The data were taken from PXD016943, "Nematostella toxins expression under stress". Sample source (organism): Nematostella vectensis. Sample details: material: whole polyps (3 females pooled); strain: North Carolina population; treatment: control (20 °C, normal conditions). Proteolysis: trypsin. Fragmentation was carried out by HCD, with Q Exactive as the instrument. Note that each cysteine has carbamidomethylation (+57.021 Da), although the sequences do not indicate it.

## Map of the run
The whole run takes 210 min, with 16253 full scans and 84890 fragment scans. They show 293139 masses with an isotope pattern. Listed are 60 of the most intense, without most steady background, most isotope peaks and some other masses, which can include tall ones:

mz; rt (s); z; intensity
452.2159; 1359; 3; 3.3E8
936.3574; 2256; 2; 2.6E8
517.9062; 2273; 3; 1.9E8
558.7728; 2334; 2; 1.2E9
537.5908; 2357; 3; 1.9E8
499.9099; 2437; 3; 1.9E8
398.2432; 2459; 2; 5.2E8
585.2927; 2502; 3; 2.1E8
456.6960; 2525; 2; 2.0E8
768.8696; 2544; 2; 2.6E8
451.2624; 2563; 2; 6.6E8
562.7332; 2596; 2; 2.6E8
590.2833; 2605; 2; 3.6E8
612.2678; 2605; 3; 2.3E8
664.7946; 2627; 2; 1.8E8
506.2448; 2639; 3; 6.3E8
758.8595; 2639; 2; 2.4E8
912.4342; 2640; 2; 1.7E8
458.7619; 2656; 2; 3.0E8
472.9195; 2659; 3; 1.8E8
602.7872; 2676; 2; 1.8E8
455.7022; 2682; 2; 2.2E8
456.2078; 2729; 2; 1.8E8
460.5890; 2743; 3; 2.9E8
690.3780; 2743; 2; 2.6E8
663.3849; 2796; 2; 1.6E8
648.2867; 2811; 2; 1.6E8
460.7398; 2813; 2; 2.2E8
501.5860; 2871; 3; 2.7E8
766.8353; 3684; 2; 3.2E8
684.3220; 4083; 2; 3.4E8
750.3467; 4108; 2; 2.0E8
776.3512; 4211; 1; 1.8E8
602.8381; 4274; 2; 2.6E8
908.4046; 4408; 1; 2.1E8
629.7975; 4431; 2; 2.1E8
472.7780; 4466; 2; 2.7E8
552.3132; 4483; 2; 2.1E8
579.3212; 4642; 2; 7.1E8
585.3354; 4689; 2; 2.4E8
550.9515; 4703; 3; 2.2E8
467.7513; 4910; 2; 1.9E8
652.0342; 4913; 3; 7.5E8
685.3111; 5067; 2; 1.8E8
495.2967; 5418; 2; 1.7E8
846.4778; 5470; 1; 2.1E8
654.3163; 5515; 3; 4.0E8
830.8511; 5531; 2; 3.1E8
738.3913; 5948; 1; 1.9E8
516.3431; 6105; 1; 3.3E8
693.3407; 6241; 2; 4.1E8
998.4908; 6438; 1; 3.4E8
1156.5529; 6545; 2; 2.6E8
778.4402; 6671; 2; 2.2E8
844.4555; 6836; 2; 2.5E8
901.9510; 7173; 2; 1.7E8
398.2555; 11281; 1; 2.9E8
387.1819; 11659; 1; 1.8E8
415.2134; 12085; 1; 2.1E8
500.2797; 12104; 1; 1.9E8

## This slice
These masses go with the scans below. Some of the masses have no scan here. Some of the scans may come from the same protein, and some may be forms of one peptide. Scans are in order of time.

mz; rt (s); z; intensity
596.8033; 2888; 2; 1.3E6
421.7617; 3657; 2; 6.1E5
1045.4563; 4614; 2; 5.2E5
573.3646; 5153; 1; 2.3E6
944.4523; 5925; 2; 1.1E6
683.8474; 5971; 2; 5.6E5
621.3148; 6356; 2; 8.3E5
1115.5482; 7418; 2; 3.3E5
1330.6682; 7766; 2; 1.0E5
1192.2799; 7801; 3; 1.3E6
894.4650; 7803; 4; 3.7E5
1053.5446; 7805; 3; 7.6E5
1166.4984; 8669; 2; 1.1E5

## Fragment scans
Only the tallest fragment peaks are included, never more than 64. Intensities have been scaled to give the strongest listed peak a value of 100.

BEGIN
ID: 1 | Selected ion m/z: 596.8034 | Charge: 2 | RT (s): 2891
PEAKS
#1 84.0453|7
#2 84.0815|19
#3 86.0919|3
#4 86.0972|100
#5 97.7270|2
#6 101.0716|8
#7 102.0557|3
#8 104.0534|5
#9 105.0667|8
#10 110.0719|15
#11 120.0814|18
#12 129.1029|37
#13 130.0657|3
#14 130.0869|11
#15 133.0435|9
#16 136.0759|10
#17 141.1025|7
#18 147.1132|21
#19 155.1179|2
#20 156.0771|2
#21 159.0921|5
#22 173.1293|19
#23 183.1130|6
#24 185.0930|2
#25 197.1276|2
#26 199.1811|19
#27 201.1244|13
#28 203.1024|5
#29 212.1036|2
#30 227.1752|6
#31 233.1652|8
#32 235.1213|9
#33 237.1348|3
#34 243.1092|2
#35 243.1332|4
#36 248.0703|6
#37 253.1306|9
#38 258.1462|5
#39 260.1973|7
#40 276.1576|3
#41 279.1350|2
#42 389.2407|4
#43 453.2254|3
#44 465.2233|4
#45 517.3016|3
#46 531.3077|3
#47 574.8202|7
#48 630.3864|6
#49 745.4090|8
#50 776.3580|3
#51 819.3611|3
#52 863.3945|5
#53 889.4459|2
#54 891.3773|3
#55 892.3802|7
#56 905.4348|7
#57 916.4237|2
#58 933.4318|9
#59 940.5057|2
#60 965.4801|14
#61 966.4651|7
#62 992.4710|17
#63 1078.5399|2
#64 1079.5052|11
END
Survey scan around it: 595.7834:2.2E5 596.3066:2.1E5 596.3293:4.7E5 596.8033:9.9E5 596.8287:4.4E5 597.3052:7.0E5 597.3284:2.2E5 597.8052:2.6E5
Peaks accounted for: 84.0453 [immonium E-18], 84.0815 [immonium K-17], 86.0972 [immonium L/I], 101.0716 [immonium Q], 102.0557 [immonium E], 129.1029 [y1-18], 130.0869 [y1-17], 133.0435 [immonium C(cam)], 147.1132 [y1], 173.1293 [a2], 183.1130 [b2-18], 201.1244 [b2], 243.1332 [int IE], 248.0703 [int SC], 258.1462 [y2-18], 276.1576 [y2], 389.2407 [y3], 453.2254 [y7^2], 517.3016 [y4], 630.3864 [y5], 745.4090 [y6], 905.4348 [y7], 992.4710 [y8], 1079.5052 [y9]
ID: LSSCDIQIEK (99%)
From: Lysozyme (NEMVEDRAFT_v1g209249, A7SAF8)

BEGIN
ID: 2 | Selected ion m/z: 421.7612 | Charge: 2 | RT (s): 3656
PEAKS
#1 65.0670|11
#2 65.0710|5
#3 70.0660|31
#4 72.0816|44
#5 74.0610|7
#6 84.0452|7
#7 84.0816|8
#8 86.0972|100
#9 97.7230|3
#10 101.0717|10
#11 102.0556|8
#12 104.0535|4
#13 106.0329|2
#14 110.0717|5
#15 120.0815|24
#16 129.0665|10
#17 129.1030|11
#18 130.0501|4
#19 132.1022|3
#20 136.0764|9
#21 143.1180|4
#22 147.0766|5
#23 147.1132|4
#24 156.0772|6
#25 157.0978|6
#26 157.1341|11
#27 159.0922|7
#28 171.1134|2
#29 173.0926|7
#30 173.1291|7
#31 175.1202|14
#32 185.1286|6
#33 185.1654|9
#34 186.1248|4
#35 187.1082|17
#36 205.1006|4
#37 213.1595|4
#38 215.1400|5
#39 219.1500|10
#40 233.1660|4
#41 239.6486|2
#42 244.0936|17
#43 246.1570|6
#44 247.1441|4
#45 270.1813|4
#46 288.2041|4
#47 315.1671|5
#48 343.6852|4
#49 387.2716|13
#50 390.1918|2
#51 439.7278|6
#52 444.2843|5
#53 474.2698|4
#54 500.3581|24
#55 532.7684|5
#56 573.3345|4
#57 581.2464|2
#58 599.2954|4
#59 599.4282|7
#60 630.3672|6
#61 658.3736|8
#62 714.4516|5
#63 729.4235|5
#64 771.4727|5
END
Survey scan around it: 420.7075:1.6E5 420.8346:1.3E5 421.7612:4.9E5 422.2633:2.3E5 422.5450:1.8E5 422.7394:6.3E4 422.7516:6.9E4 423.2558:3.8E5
Peaks accounted for: 72.0816 [immonium V], 86.0972 [immonium L/I], 101.0717 [a2], 129.0665 [b2], 175.1202 [y1], 185.1654 [int VL-28], 213.1595 [int VL], 244.0936 [b3], 288.2041 [y2], 387.2716 [y3], 500.3581 [y4], 599.4282 [y5], 714.4516 [y6], 771.4727 [y7]
ID: AGDVLVIR (99%)
From: dihydroxy-acid dehydratase (NEMVEDRAFT_v1g239399, A7RMM9)

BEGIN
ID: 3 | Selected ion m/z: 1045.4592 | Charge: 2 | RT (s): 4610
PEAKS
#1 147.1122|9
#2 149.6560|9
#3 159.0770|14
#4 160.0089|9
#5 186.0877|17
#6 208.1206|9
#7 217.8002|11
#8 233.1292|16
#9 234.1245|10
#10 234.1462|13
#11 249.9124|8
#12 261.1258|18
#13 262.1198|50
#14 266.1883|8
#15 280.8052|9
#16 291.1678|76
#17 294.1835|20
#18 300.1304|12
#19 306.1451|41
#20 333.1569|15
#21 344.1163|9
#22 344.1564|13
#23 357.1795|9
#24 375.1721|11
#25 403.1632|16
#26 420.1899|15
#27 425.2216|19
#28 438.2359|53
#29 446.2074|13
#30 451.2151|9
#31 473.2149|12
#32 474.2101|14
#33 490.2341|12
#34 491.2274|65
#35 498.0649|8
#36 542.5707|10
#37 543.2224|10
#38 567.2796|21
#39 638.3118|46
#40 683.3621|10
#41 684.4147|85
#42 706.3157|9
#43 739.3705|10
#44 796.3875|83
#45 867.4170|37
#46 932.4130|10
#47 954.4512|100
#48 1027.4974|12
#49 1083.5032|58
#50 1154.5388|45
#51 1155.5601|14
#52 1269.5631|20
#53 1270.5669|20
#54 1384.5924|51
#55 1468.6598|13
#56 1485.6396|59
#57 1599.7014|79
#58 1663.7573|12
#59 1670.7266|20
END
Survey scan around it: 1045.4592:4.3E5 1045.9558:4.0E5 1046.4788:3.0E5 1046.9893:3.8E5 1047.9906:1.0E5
Peaks accounted for: 147.1122 [y1], 159.0770 [b2], 186.0877 [int NA], 234.1245 [int FN-28], 234.1462 [y2], 262.1198 [int FN], 291.1678 [y3], 300.1304 [int NAN], 306.1451 [b3], 333.1569 [int AFN], 403.1632 [b4-17], 420.1899 [b4], 438.2359 [y4], 473.2149 [b5-18], 491.2274 [b5], 567.2796 [y5], 638.3118 [y6], 706.3157 [b7], 739.3705 [y7], 796.3875 [y8], 867.4170 [y9], 954.4512 [y10], 1083.5032 [y11], 1154.5388 [y12], 1269.5631 [y13], 1270.5669 [y13 iso1], 1384.5924 [y14], 1485.6396 [y15], 1670.7266 [y17]
ID: SAFNANTDDAESAGTAEFGSK (99%)
From: Menin (NEMVEDRAFT_v1g241841, A7RZU9)

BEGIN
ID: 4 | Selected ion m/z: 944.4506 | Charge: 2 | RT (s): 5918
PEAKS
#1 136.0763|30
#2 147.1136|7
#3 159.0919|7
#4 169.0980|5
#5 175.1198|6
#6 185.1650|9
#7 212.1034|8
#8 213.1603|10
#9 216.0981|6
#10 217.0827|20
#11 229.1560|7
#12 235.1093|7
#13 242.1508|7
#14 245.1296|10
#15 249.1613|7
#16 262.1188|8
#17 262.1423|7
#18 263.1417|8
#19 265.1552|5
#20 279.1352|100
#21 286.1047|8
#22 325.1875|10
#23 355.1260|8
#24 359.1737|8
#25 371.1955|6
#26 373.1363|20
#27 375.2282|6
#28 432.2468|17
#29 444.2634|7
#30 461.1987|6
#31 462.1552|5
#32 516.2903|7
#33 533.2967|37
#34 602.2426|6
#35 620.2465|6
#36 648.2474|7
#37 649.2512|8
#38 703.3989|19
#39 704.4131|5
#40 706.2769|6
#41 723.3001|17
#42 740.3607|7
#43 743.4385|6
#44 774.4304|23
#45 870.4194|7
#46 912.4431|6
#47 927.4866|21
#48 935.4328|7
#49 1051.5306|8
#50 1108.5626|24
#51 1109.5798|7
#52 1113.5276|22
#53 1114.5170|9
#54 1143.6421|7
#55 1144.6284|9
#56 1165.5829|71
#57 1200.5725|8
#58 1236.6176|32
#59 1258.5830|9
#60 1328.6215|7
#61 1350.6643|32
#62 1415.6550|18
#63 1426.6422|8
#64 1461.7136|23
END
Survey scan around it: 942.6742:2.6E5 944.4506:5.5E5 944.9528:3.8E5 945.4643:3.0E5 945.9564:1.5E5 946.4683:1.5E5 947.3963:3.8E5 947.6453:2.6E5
Peaks accounted for: 136.0763 [immonium Y], 147.1136 [y1], 245.1296 [b2], 359.1737 [b3], 740.3607 [y7], 870.4194 [y17^2], 935.4328 [prec-17^2], 1113.5276 [y10], 1328.6215 [y13], 1415.6550 [y14]
ID: FPNLSAGSPFEAQGSYSK isolated at M+1 (85%)
From: dihydroxy-acid dehydratase (NEMVEDRAFT_v1g239399, A7RMM9)

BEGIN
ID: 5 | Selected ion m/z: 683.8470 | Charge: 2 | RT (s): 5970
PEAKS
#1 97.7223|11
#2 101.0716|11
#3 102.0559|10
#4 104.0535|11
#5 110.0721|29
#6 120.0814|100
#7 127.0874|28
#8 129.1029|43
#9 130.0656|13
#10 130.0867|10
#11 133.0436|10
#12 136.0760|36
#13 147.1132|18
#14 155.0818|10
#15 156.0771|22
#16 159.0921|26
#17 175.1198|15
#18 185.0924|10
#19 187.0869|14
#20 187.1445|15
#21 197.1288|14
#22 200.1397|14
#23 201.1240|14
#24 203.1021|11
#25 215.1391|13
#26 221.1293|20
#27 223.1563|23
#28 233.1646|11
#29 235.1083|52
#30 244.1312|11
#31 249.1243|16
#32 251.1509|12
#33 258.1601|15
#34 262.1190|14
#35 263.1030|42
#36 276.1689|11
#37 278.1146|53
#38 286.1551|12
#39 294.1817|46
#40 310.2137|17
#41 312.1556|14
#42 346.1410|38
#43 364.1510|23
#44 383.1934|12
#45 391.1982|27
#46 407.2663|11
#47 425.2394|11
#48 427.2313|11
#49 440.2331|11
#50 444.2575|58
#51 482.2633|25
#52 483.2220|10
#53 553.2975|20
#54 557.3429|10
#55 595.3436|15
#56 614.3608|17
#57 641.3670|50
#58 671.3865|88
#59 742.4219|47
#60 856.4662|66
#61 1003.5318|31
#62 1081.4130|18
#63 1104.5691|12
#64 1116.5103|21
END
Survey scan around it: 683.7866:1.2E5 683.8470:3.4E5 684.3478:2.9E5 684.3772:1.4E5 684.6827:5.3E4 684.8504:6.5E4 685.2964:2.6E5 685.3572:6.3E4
Peaks accounted for: 120.0814 [immonium F], 175.1198 [y1], 221.1293 [int FT-28], 235.1083 [a2], 249.1243 [int FT], 258.1601 [y2-18], 262.1190 [int FN], 263.1030 [b2], 276.1689 [y2], 346.1410 [b3-18], 364.1510 [b3], 427.2313 [y4-17], 444.2575 [y4], 557.3429 [y5], 614.3608 [y6], 671.3865 [y7], 742.4219 [y8], 856.4662 [y9], 1003.5318 [y10], 1104.5691 [y11]
ID: DFTFNAGGLPATR (99%)
From: Menin (NEMVEDRAFT_v1g241841, A7RZU9)

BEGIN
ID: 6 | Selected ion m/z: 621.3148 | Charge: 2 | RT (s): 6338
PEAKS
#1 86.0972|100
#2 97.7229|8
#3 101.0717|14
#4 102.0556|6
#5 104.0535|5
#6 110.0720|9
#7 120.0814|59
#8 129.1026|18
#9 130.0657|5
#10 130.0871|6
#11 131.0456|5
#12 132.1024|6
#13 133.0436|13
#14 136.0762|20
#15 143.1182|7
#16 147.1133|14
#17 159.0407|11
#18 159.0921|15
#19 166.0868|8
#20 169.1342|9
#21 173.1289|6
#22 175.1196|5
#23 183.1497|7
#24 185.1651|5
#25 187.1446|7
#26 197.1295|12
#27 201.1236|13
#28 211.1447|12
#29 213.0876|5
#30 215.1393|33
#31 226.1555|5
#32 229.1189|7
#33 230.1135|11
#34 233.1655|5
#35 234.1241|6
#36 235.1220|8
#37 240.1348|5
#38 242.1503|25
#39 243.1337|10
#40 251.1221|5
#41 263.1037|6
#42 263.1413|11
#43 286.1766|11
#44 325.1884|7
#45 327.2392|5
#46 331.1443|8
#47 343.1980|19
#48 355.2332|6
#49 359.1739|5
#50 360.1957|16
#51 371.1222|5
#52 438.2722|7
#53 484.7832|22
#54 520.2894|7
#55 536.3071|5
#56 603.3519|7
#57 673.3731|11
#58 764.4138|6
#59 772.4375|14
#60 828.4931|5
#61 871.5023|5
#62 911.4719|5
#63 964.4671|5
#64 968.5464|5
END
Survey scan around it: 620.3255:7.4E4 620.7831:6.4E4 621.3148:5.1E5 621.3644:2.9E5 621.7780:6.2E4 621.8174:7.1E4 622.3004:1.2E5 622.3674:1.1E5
Peaks accounted for: 86.0972 [immonium L/I], 104.0535 [immonium M], 110.0720 [immonium H], 120.0814 [immonium F], 132.1024 [y1], 133.0436 [immonium C(cam)], 143.1182 [a2], 286.1766 [y3], 331.1443 [b3], 520.2894 [y5], 764.4138 [y7]
ID: IGCFLMPHPGL (55%)
From: GB1/RHD3-type G domain-containing protein (NEMVEDRAFT_v1g99345, A7RZT7), if the peptide is right

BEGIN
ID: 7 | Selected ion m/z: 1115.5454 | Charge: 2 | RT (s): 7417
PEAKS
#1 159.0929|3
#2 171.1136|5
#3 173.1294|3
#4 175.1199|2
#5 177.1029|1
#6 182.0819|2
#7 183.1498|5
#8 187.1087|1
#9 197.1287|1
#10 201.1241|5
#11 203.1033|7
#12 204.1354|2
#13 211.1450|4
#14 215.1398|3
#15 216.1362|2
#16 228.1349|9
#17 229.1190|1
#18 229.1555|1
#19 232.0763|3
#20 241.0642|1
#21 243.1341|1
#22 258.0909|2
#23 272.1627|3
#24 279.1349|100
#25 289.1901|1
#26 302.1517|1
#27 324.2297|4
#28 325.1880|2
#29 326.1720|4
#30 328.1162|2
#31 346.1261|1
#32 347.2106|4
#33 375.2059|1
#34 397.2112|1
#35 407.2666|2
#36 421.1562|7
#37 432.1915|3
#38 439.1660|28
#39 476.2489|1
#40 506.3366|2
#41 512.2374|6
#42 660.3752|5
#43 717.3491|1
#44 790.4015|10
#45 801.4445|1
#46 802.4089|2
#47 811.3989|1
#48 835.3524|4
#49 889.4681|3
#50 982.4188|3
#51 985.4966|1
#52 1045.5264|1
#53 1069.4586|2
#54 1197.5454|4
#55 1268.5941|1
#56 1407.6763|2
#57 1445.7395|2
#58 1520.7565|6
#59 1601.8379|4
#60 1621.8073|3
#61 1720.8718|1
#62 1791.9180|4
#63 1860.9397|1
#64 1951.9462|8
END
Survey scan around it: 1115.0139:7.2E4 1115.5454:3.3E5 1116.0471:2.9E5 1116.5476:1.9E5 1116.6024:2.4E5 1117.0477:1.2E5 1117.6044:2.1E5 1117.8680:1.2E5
Peaks accounted for: 171.1136 [b2], 173.1294 [int TV-28], 182.0819 [y1], 183.1498 [int PI-28], 197.1287 [int IT-18], 201.1241 [int TV], 211.1450 [int PI], 215.1398 [int IT], 216.1362 [int SK], 228.1349 [b3], 232.0763 [int AC], 258.0909 [int CP], 272.1627 [int TVA], 279.1349 [y2], 324.2297 [int PII], 328.1162 [int TDE-18], 346.1261 [int TDE], 347.2106 [a4], 375.2059 [b4], 421.1562 [y3-18], 432.1915 [int TVAC], 439.1660 [y3], 476.2489 [b5], 802.4089 [b15-18^2], 811.3989 [b15^2], 835.3524 [b8], 982.4188 [b9], 1069.4586 [b10], 1197.5454 [b11], 1407.6763 [b13], 1520.7565 [b14], 1621.8073 [b15], 1720.8718 [b16], 1791.9180 [b17], 1951.9462 [b18]
ID: AVGFTDEDFSKPIITVACPY (99%)
From: dihydroxy-acid dehydratase (NEMVEDRAFT_v1g239399, A7RMM9)

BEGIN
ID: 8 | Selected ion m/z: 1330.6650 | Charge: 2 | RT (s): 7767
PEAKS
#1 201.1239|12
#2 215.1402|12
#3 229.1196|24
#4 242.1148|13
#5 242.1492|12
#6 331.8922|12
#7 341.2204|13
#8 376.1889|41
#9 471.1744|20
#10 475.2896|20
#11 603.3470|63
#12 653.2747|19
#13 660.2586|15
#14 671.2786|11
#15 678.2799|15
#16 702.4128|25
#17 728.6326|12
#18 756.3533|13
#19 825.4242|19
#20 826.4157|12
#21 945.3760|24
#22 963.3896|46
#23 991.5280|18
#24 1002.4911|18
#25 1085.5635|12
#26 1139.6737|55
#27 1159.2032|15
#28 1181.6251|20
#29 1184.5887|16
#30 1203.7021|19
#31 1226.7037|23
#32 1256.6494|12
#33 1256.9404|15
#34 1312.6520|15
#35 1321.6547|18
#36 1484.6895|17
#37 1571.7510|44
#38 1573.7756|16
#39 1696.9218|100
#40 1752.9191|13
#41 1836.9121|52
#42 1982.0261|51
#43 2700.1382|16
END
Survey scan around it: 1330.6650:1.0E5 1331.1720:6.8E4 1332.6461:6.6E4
Peaks accounted for: 201.1239 [int LS], 242.1148 [int GPS], 242.1492 [int AGL], 341.2204 [int GAVL], 475.2896 [y5], 603.3470 [y7], 660.2586 [b7-18], 678.2799 [b7], 702.4128 [y8], 945.3760 [b10-18], 963.3896 [b10], 991.5280 [y21^2], 1139.6737 [y13], 1226.7037 [y14], 1321.6547 [prec-17^2], 1696.9218 [y18], 1982.0261 [y21]
ID: YEGPSGSPGMPEMLSPGAVLVGAGLGTK isolated at M+1 (90%)
From: dihydroxy-acid dehydratase (NEMVEDRAFT_v1g239399, A7RMM9)

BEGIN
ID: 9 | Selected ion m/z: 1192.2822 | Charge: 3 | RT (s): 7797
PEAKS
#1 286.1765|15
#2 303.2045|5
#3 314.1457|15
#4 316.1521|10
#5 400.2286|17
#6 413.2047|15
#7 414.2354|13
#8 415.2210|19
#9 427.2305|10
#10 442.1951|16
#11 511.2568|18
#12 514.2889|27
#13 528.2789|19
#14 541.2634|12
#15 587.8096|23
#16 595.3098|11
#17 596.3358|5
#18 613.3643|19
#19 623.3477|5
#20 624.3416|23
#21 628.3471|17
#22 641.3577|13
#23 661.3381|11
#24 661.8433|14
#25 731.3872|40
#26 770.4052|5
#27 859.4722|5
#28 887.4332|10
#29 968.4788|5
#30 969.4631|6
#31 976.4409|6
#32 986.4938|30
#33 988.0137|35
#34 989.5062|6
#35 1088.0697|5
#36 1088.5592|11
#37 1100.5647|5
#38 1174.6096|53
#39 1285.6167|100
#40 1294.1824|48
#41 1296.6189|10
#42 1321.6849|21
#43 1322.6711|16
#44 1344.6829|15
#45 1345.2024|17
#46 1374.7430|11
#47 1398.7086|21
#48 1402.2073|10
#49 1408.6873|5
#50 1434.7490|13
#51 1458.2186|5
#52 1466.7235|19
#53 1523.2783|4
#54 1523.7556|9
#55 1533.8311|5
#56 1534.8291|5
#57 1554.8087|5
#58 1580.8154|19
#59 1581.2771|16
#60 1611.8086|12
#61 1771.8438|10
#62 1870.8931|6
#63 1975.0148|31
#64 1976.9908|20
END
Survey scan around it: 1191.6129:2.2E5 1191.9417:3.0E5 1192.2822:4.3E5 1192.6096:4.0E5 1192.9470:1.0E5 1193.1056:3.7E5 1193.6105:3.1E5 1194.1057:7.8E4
Peaks accounted for: 286.1765 [b3], 314.1457 [int AQN], 316.1521 [int SLD], 400.2286 [y4], 413.2047 [int PSLD], 414.2354 [b4], 427.2305 [int LAQN], 442.1951 [int PTQD], 511.2568 [b5-17], 528.2789 [b5], 541.2634 [int PTQDV], 587.8096 [y11^2], 613.3643 [a6], 623.3477 [b6-18], 624.3416 [b6-17], 641.3577 [b6], 661.3381 [y12^2], 661.8433 [y12^2 iso1], 731.3872 [y7], 770.4052 [b7], 859.4722 [y8], 968.4788 [b9-18], 969.4631 [b9-17], 986.4938 [b9], 988.0137 [y18^2], 1088.0697 [y20^2], 1174.6096 [y11], 1294.1824 [y24^2], 1321.6849 [y12], 1344.6829 [y25^2], 1402.2073 [y26^2], 1434.7490 [y13], 1458.2186 [y27-17^2], 1466.7235 [y27^2], 1523.2783 [y28^2], 1533.8311 [y14], 1534.8291 [y14 iso1], 1975.0148 [y18]
ID: TLAQNLEDTPSLDSIPTQDVIFPMSKPFSPAGR isolated at M+2 (99%)
From: dihydroxy-acid dehydratase (NEMVEDRAFT_v1g239399, A7RMM9)

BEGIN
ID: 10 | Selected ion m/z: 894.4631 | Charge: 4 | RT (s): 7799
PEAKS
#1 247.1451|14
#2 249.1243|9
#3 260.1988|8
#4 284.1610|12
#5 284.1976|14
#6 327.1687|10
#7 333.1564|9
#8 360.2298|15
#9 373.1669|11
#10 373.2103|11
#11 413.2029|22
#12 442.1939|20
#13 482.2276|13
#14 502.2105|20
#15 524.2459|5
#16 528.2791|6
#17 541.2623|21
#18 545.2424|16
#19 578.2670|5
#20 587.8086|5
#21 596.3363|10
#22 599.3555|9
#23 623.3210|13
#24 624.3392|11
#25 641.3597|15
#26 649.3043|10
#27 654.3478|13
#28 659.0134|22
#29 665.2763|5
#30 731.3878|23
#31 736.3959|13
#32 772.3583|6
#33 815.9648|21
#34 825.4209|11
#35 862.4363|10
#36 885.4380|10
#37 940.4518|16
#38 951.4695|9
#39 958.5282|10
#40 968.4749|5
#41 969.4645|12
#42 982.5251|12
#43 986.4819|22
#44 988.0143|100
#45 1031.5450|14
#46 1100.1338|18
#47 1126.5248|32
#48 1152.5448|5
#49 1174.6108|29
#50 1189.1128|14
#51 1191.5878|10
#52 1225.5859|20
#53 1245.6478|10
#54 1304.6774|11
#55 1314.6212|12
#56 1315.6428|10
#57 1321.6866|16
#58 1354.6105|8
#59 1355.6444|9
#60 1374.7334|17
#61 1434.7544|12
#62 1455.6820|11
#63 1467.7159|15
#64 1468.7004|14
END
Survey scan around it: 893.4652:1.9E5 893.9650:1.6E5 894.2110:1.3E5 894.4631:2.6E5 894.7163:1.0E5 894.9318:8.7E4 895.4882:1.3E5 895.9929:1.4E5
Peaks accounted for: 327.1687 [int PTQ], 360.2298 [int VIF], 413.2029 [int PSLD], 442.1939 [int PTQD], 528.2791 [b5], 541.2623 [int PTQDV], 587.8086 [y11^2], 624.3392 [b6-17], 641.3597 [b6], 654.3478 [int PTQDVI], 659.0134 [y18^3], 731.3878 [y7], 885.4380 [b8], 968.4749 [b9-18], 969.4645 [b9-17], 986.4819 [b9], 988.0143 [y18^2], 1152.5448 [b11-18], 1174.6108 [y11], 1245.6478 [y23^2], 1321.6866 [y12], 1434.7544 [y13], 1467.7159 [b14-18], 1468.7004 [b14-17]
ID: TLAQNLEDTPSLDSIPTQDVIFPMSKPFSPAGR isolated at M+2 (90%)
From: dihydroxy-acid dehydratase (NEMVEDRAFT_v1g239399, A7RMM9)

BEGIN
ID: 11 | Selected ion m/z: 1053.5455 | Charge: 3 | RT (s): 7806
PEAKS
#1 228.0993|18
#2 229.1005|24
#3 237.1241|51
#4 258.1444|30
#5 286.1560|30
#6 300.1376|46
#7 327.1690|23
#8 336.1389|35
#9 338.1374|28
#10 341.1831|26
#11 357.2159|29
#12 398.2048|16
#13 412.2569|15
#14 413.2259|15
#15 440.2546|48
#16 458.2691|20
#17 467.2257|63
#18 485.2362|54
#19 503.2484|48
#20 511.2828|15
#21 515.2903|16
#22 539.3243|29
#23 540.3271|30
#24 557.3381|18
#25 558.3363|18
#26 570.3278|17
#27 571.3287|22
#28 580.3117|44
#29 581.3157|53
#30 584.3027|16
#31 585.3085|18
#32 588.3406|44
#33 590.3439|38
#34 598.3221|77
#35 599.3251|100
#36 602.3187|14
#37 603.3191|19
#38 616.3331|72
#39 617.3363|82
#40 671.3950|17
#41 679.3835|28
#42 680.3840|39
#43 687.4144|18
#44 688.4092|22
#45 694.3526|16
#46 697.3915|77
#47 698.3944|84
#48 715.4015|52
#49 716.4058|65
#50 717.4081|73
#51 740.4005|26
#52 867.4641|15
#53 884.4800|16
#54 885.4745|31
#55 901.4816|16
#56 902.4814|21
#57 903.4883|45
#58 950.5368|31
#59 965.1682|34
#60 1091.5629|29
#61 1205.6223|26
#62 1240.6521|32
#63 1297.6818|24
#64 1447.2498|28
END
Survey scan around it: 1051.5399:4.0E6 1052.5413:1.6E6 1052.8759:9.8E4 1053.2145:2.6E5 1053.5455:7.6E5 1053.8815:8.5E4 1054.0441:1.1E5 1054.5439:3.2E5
Peaks accounted for: 237.1241 [a2], 884.4800 [y16^2], 1091.5629 [y20^2], 1240.6521 [y11]
ID: TYPMAIANLGDLEEISPTPGRPPAEELFK isolated at M+2 (35%) / GKPDSVIQECFEAAVNKKYTAFAVQNGGK isolated at M+2 (25%) / TYPMAIAN[+0.9840]LGDLEEISPTPGRPPAEELFK isolated at M+1 (20%)
From: Menin (NEMVEDRAFT_v1g241841, A7RZU9), if the peptide is right

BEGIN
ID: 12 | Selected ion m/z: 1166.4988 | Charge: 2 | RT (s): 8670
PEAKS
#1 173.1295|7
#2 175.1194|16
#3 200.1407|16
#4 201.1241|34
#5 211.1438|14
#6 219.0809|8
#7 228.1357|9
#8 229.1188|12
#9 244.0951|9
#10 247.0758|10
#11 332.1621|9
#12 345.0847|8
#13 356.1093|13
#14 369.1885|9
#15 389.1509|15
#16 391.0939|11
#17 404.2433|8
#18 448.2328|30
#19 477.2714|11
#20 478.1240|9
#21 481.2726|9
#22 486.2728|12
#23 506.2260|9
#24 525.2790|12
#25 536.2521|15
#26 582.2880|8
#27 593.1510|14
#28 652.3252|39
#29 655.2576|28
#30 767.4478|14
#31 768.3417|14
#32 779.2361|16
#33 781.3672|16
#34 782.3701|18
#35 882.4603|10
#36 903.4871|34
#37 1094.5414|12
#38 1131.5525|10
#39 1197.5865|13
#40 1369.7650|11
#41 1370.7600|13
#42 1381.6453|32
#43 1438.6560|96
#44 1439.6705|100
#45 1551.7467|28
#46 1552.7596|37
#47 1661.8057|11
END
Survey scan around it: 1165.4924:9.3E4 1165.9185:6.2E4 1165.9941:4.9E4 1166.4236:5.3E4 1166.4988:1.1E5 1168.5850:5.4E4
Peaks accounted for: 175.1194 [y1], 228.1357 [int LGG], 244.0951 [int GGE], 345.0847 [b3-18], 391.0939 [int CDD], 448.2328 [y3], 478.1240 [b4], 593.1510 [b5], 652.3252 [y5], 779.2361 [b6], 781.3672 [y6], 782.3701 [y6 iso1], 1094.5414 [y9], 1381.6453 [y12], 1438.6560 [y13], 1439.6705 [y13 iso1], 1551.7467 [y14], 1552.7596 [y14 iso1]
ID: DSCDDWLGGETEALEGFSWR isolated at M+2 (99%)
From: GB1/RHD3-type G domain-containing protein (NEMVEDRAFT_v1g99345, A7RZT7)

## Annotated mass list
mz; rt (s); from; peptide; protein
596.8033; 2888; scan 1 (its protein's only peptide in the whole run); LSSCDIQIEK; Lysozyme (A7SAF8) (rests on one peptide)
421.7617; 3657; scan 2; AGDVLVIR; dihydroxy-acid dehydratase (A7RMM9)
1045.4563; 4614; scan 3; SAFNANTDDAESAGTAEFGSK; Menin (A7RZU9)
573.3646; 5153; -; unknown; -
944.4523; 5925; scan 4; FPNLSAGSPFEAQGSYSK isolated at M+1; dihydroxy-acid dehydratase (A7RMM9)
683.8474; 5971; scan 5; DFTFNAGGLPATR; Menin (A7RZU9)
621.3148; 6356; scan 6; IGCFLMPHPGL (uncertain); GB1/RHD3-type G domain-containing protein (A7RZT7), if the peptide is right
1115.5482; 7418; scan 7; AVGFTDEDFSKPIITVACPY; dihydroxy-acid dehydratase (A7RMM9)
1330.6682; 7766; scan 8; YEGPSGSPGMPEMLSPGAVLVGAGLGTK isolated at M+1; dihydroxy-acid dehydratase (A7RMM9)
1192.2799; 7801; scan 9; TLAQNLEDTPSLDSIPTQDVIFPMSKPFSPAGR isolated at M+2; dihydroxy-acid dehydratase (A7RMM9)
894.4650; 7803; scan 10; TLAQNLEDTPSLDSIPTQDVIFPMSKPFSPAGR isolated at M+2; dihydroxy-acid dehydratase (A7RMM9)
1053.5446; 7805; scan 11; TYPMAIANLGDLEEISPTPGRPPAEELFK isolated at M+2 (only a guess); Menin (A7RZU9), if the peptide is right
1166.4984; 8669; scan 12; DSCDDWLGGETEALEGFSWR isolated at M+2; GB1/RHD3-type G domain-containing protein (A7RZT7)

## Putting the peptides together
- Scans 2, 4, 7, 8, 9 and 10: 5 peptides of dihydroxy-acid dehydratase (NEMVEDRAFT_v1g239399, A7RMM9). These scans cover residues 16-35, 148-165, 346-378 and 429-464 of its 557 residues.
- Scans 3 and 5: 2 peptides of Menin (NEMVEDRAFT_v1g241841, A7RZU9). These scans cover residues 77-89 and 418-438 of its 539 residues. Scan 11 may belong here too.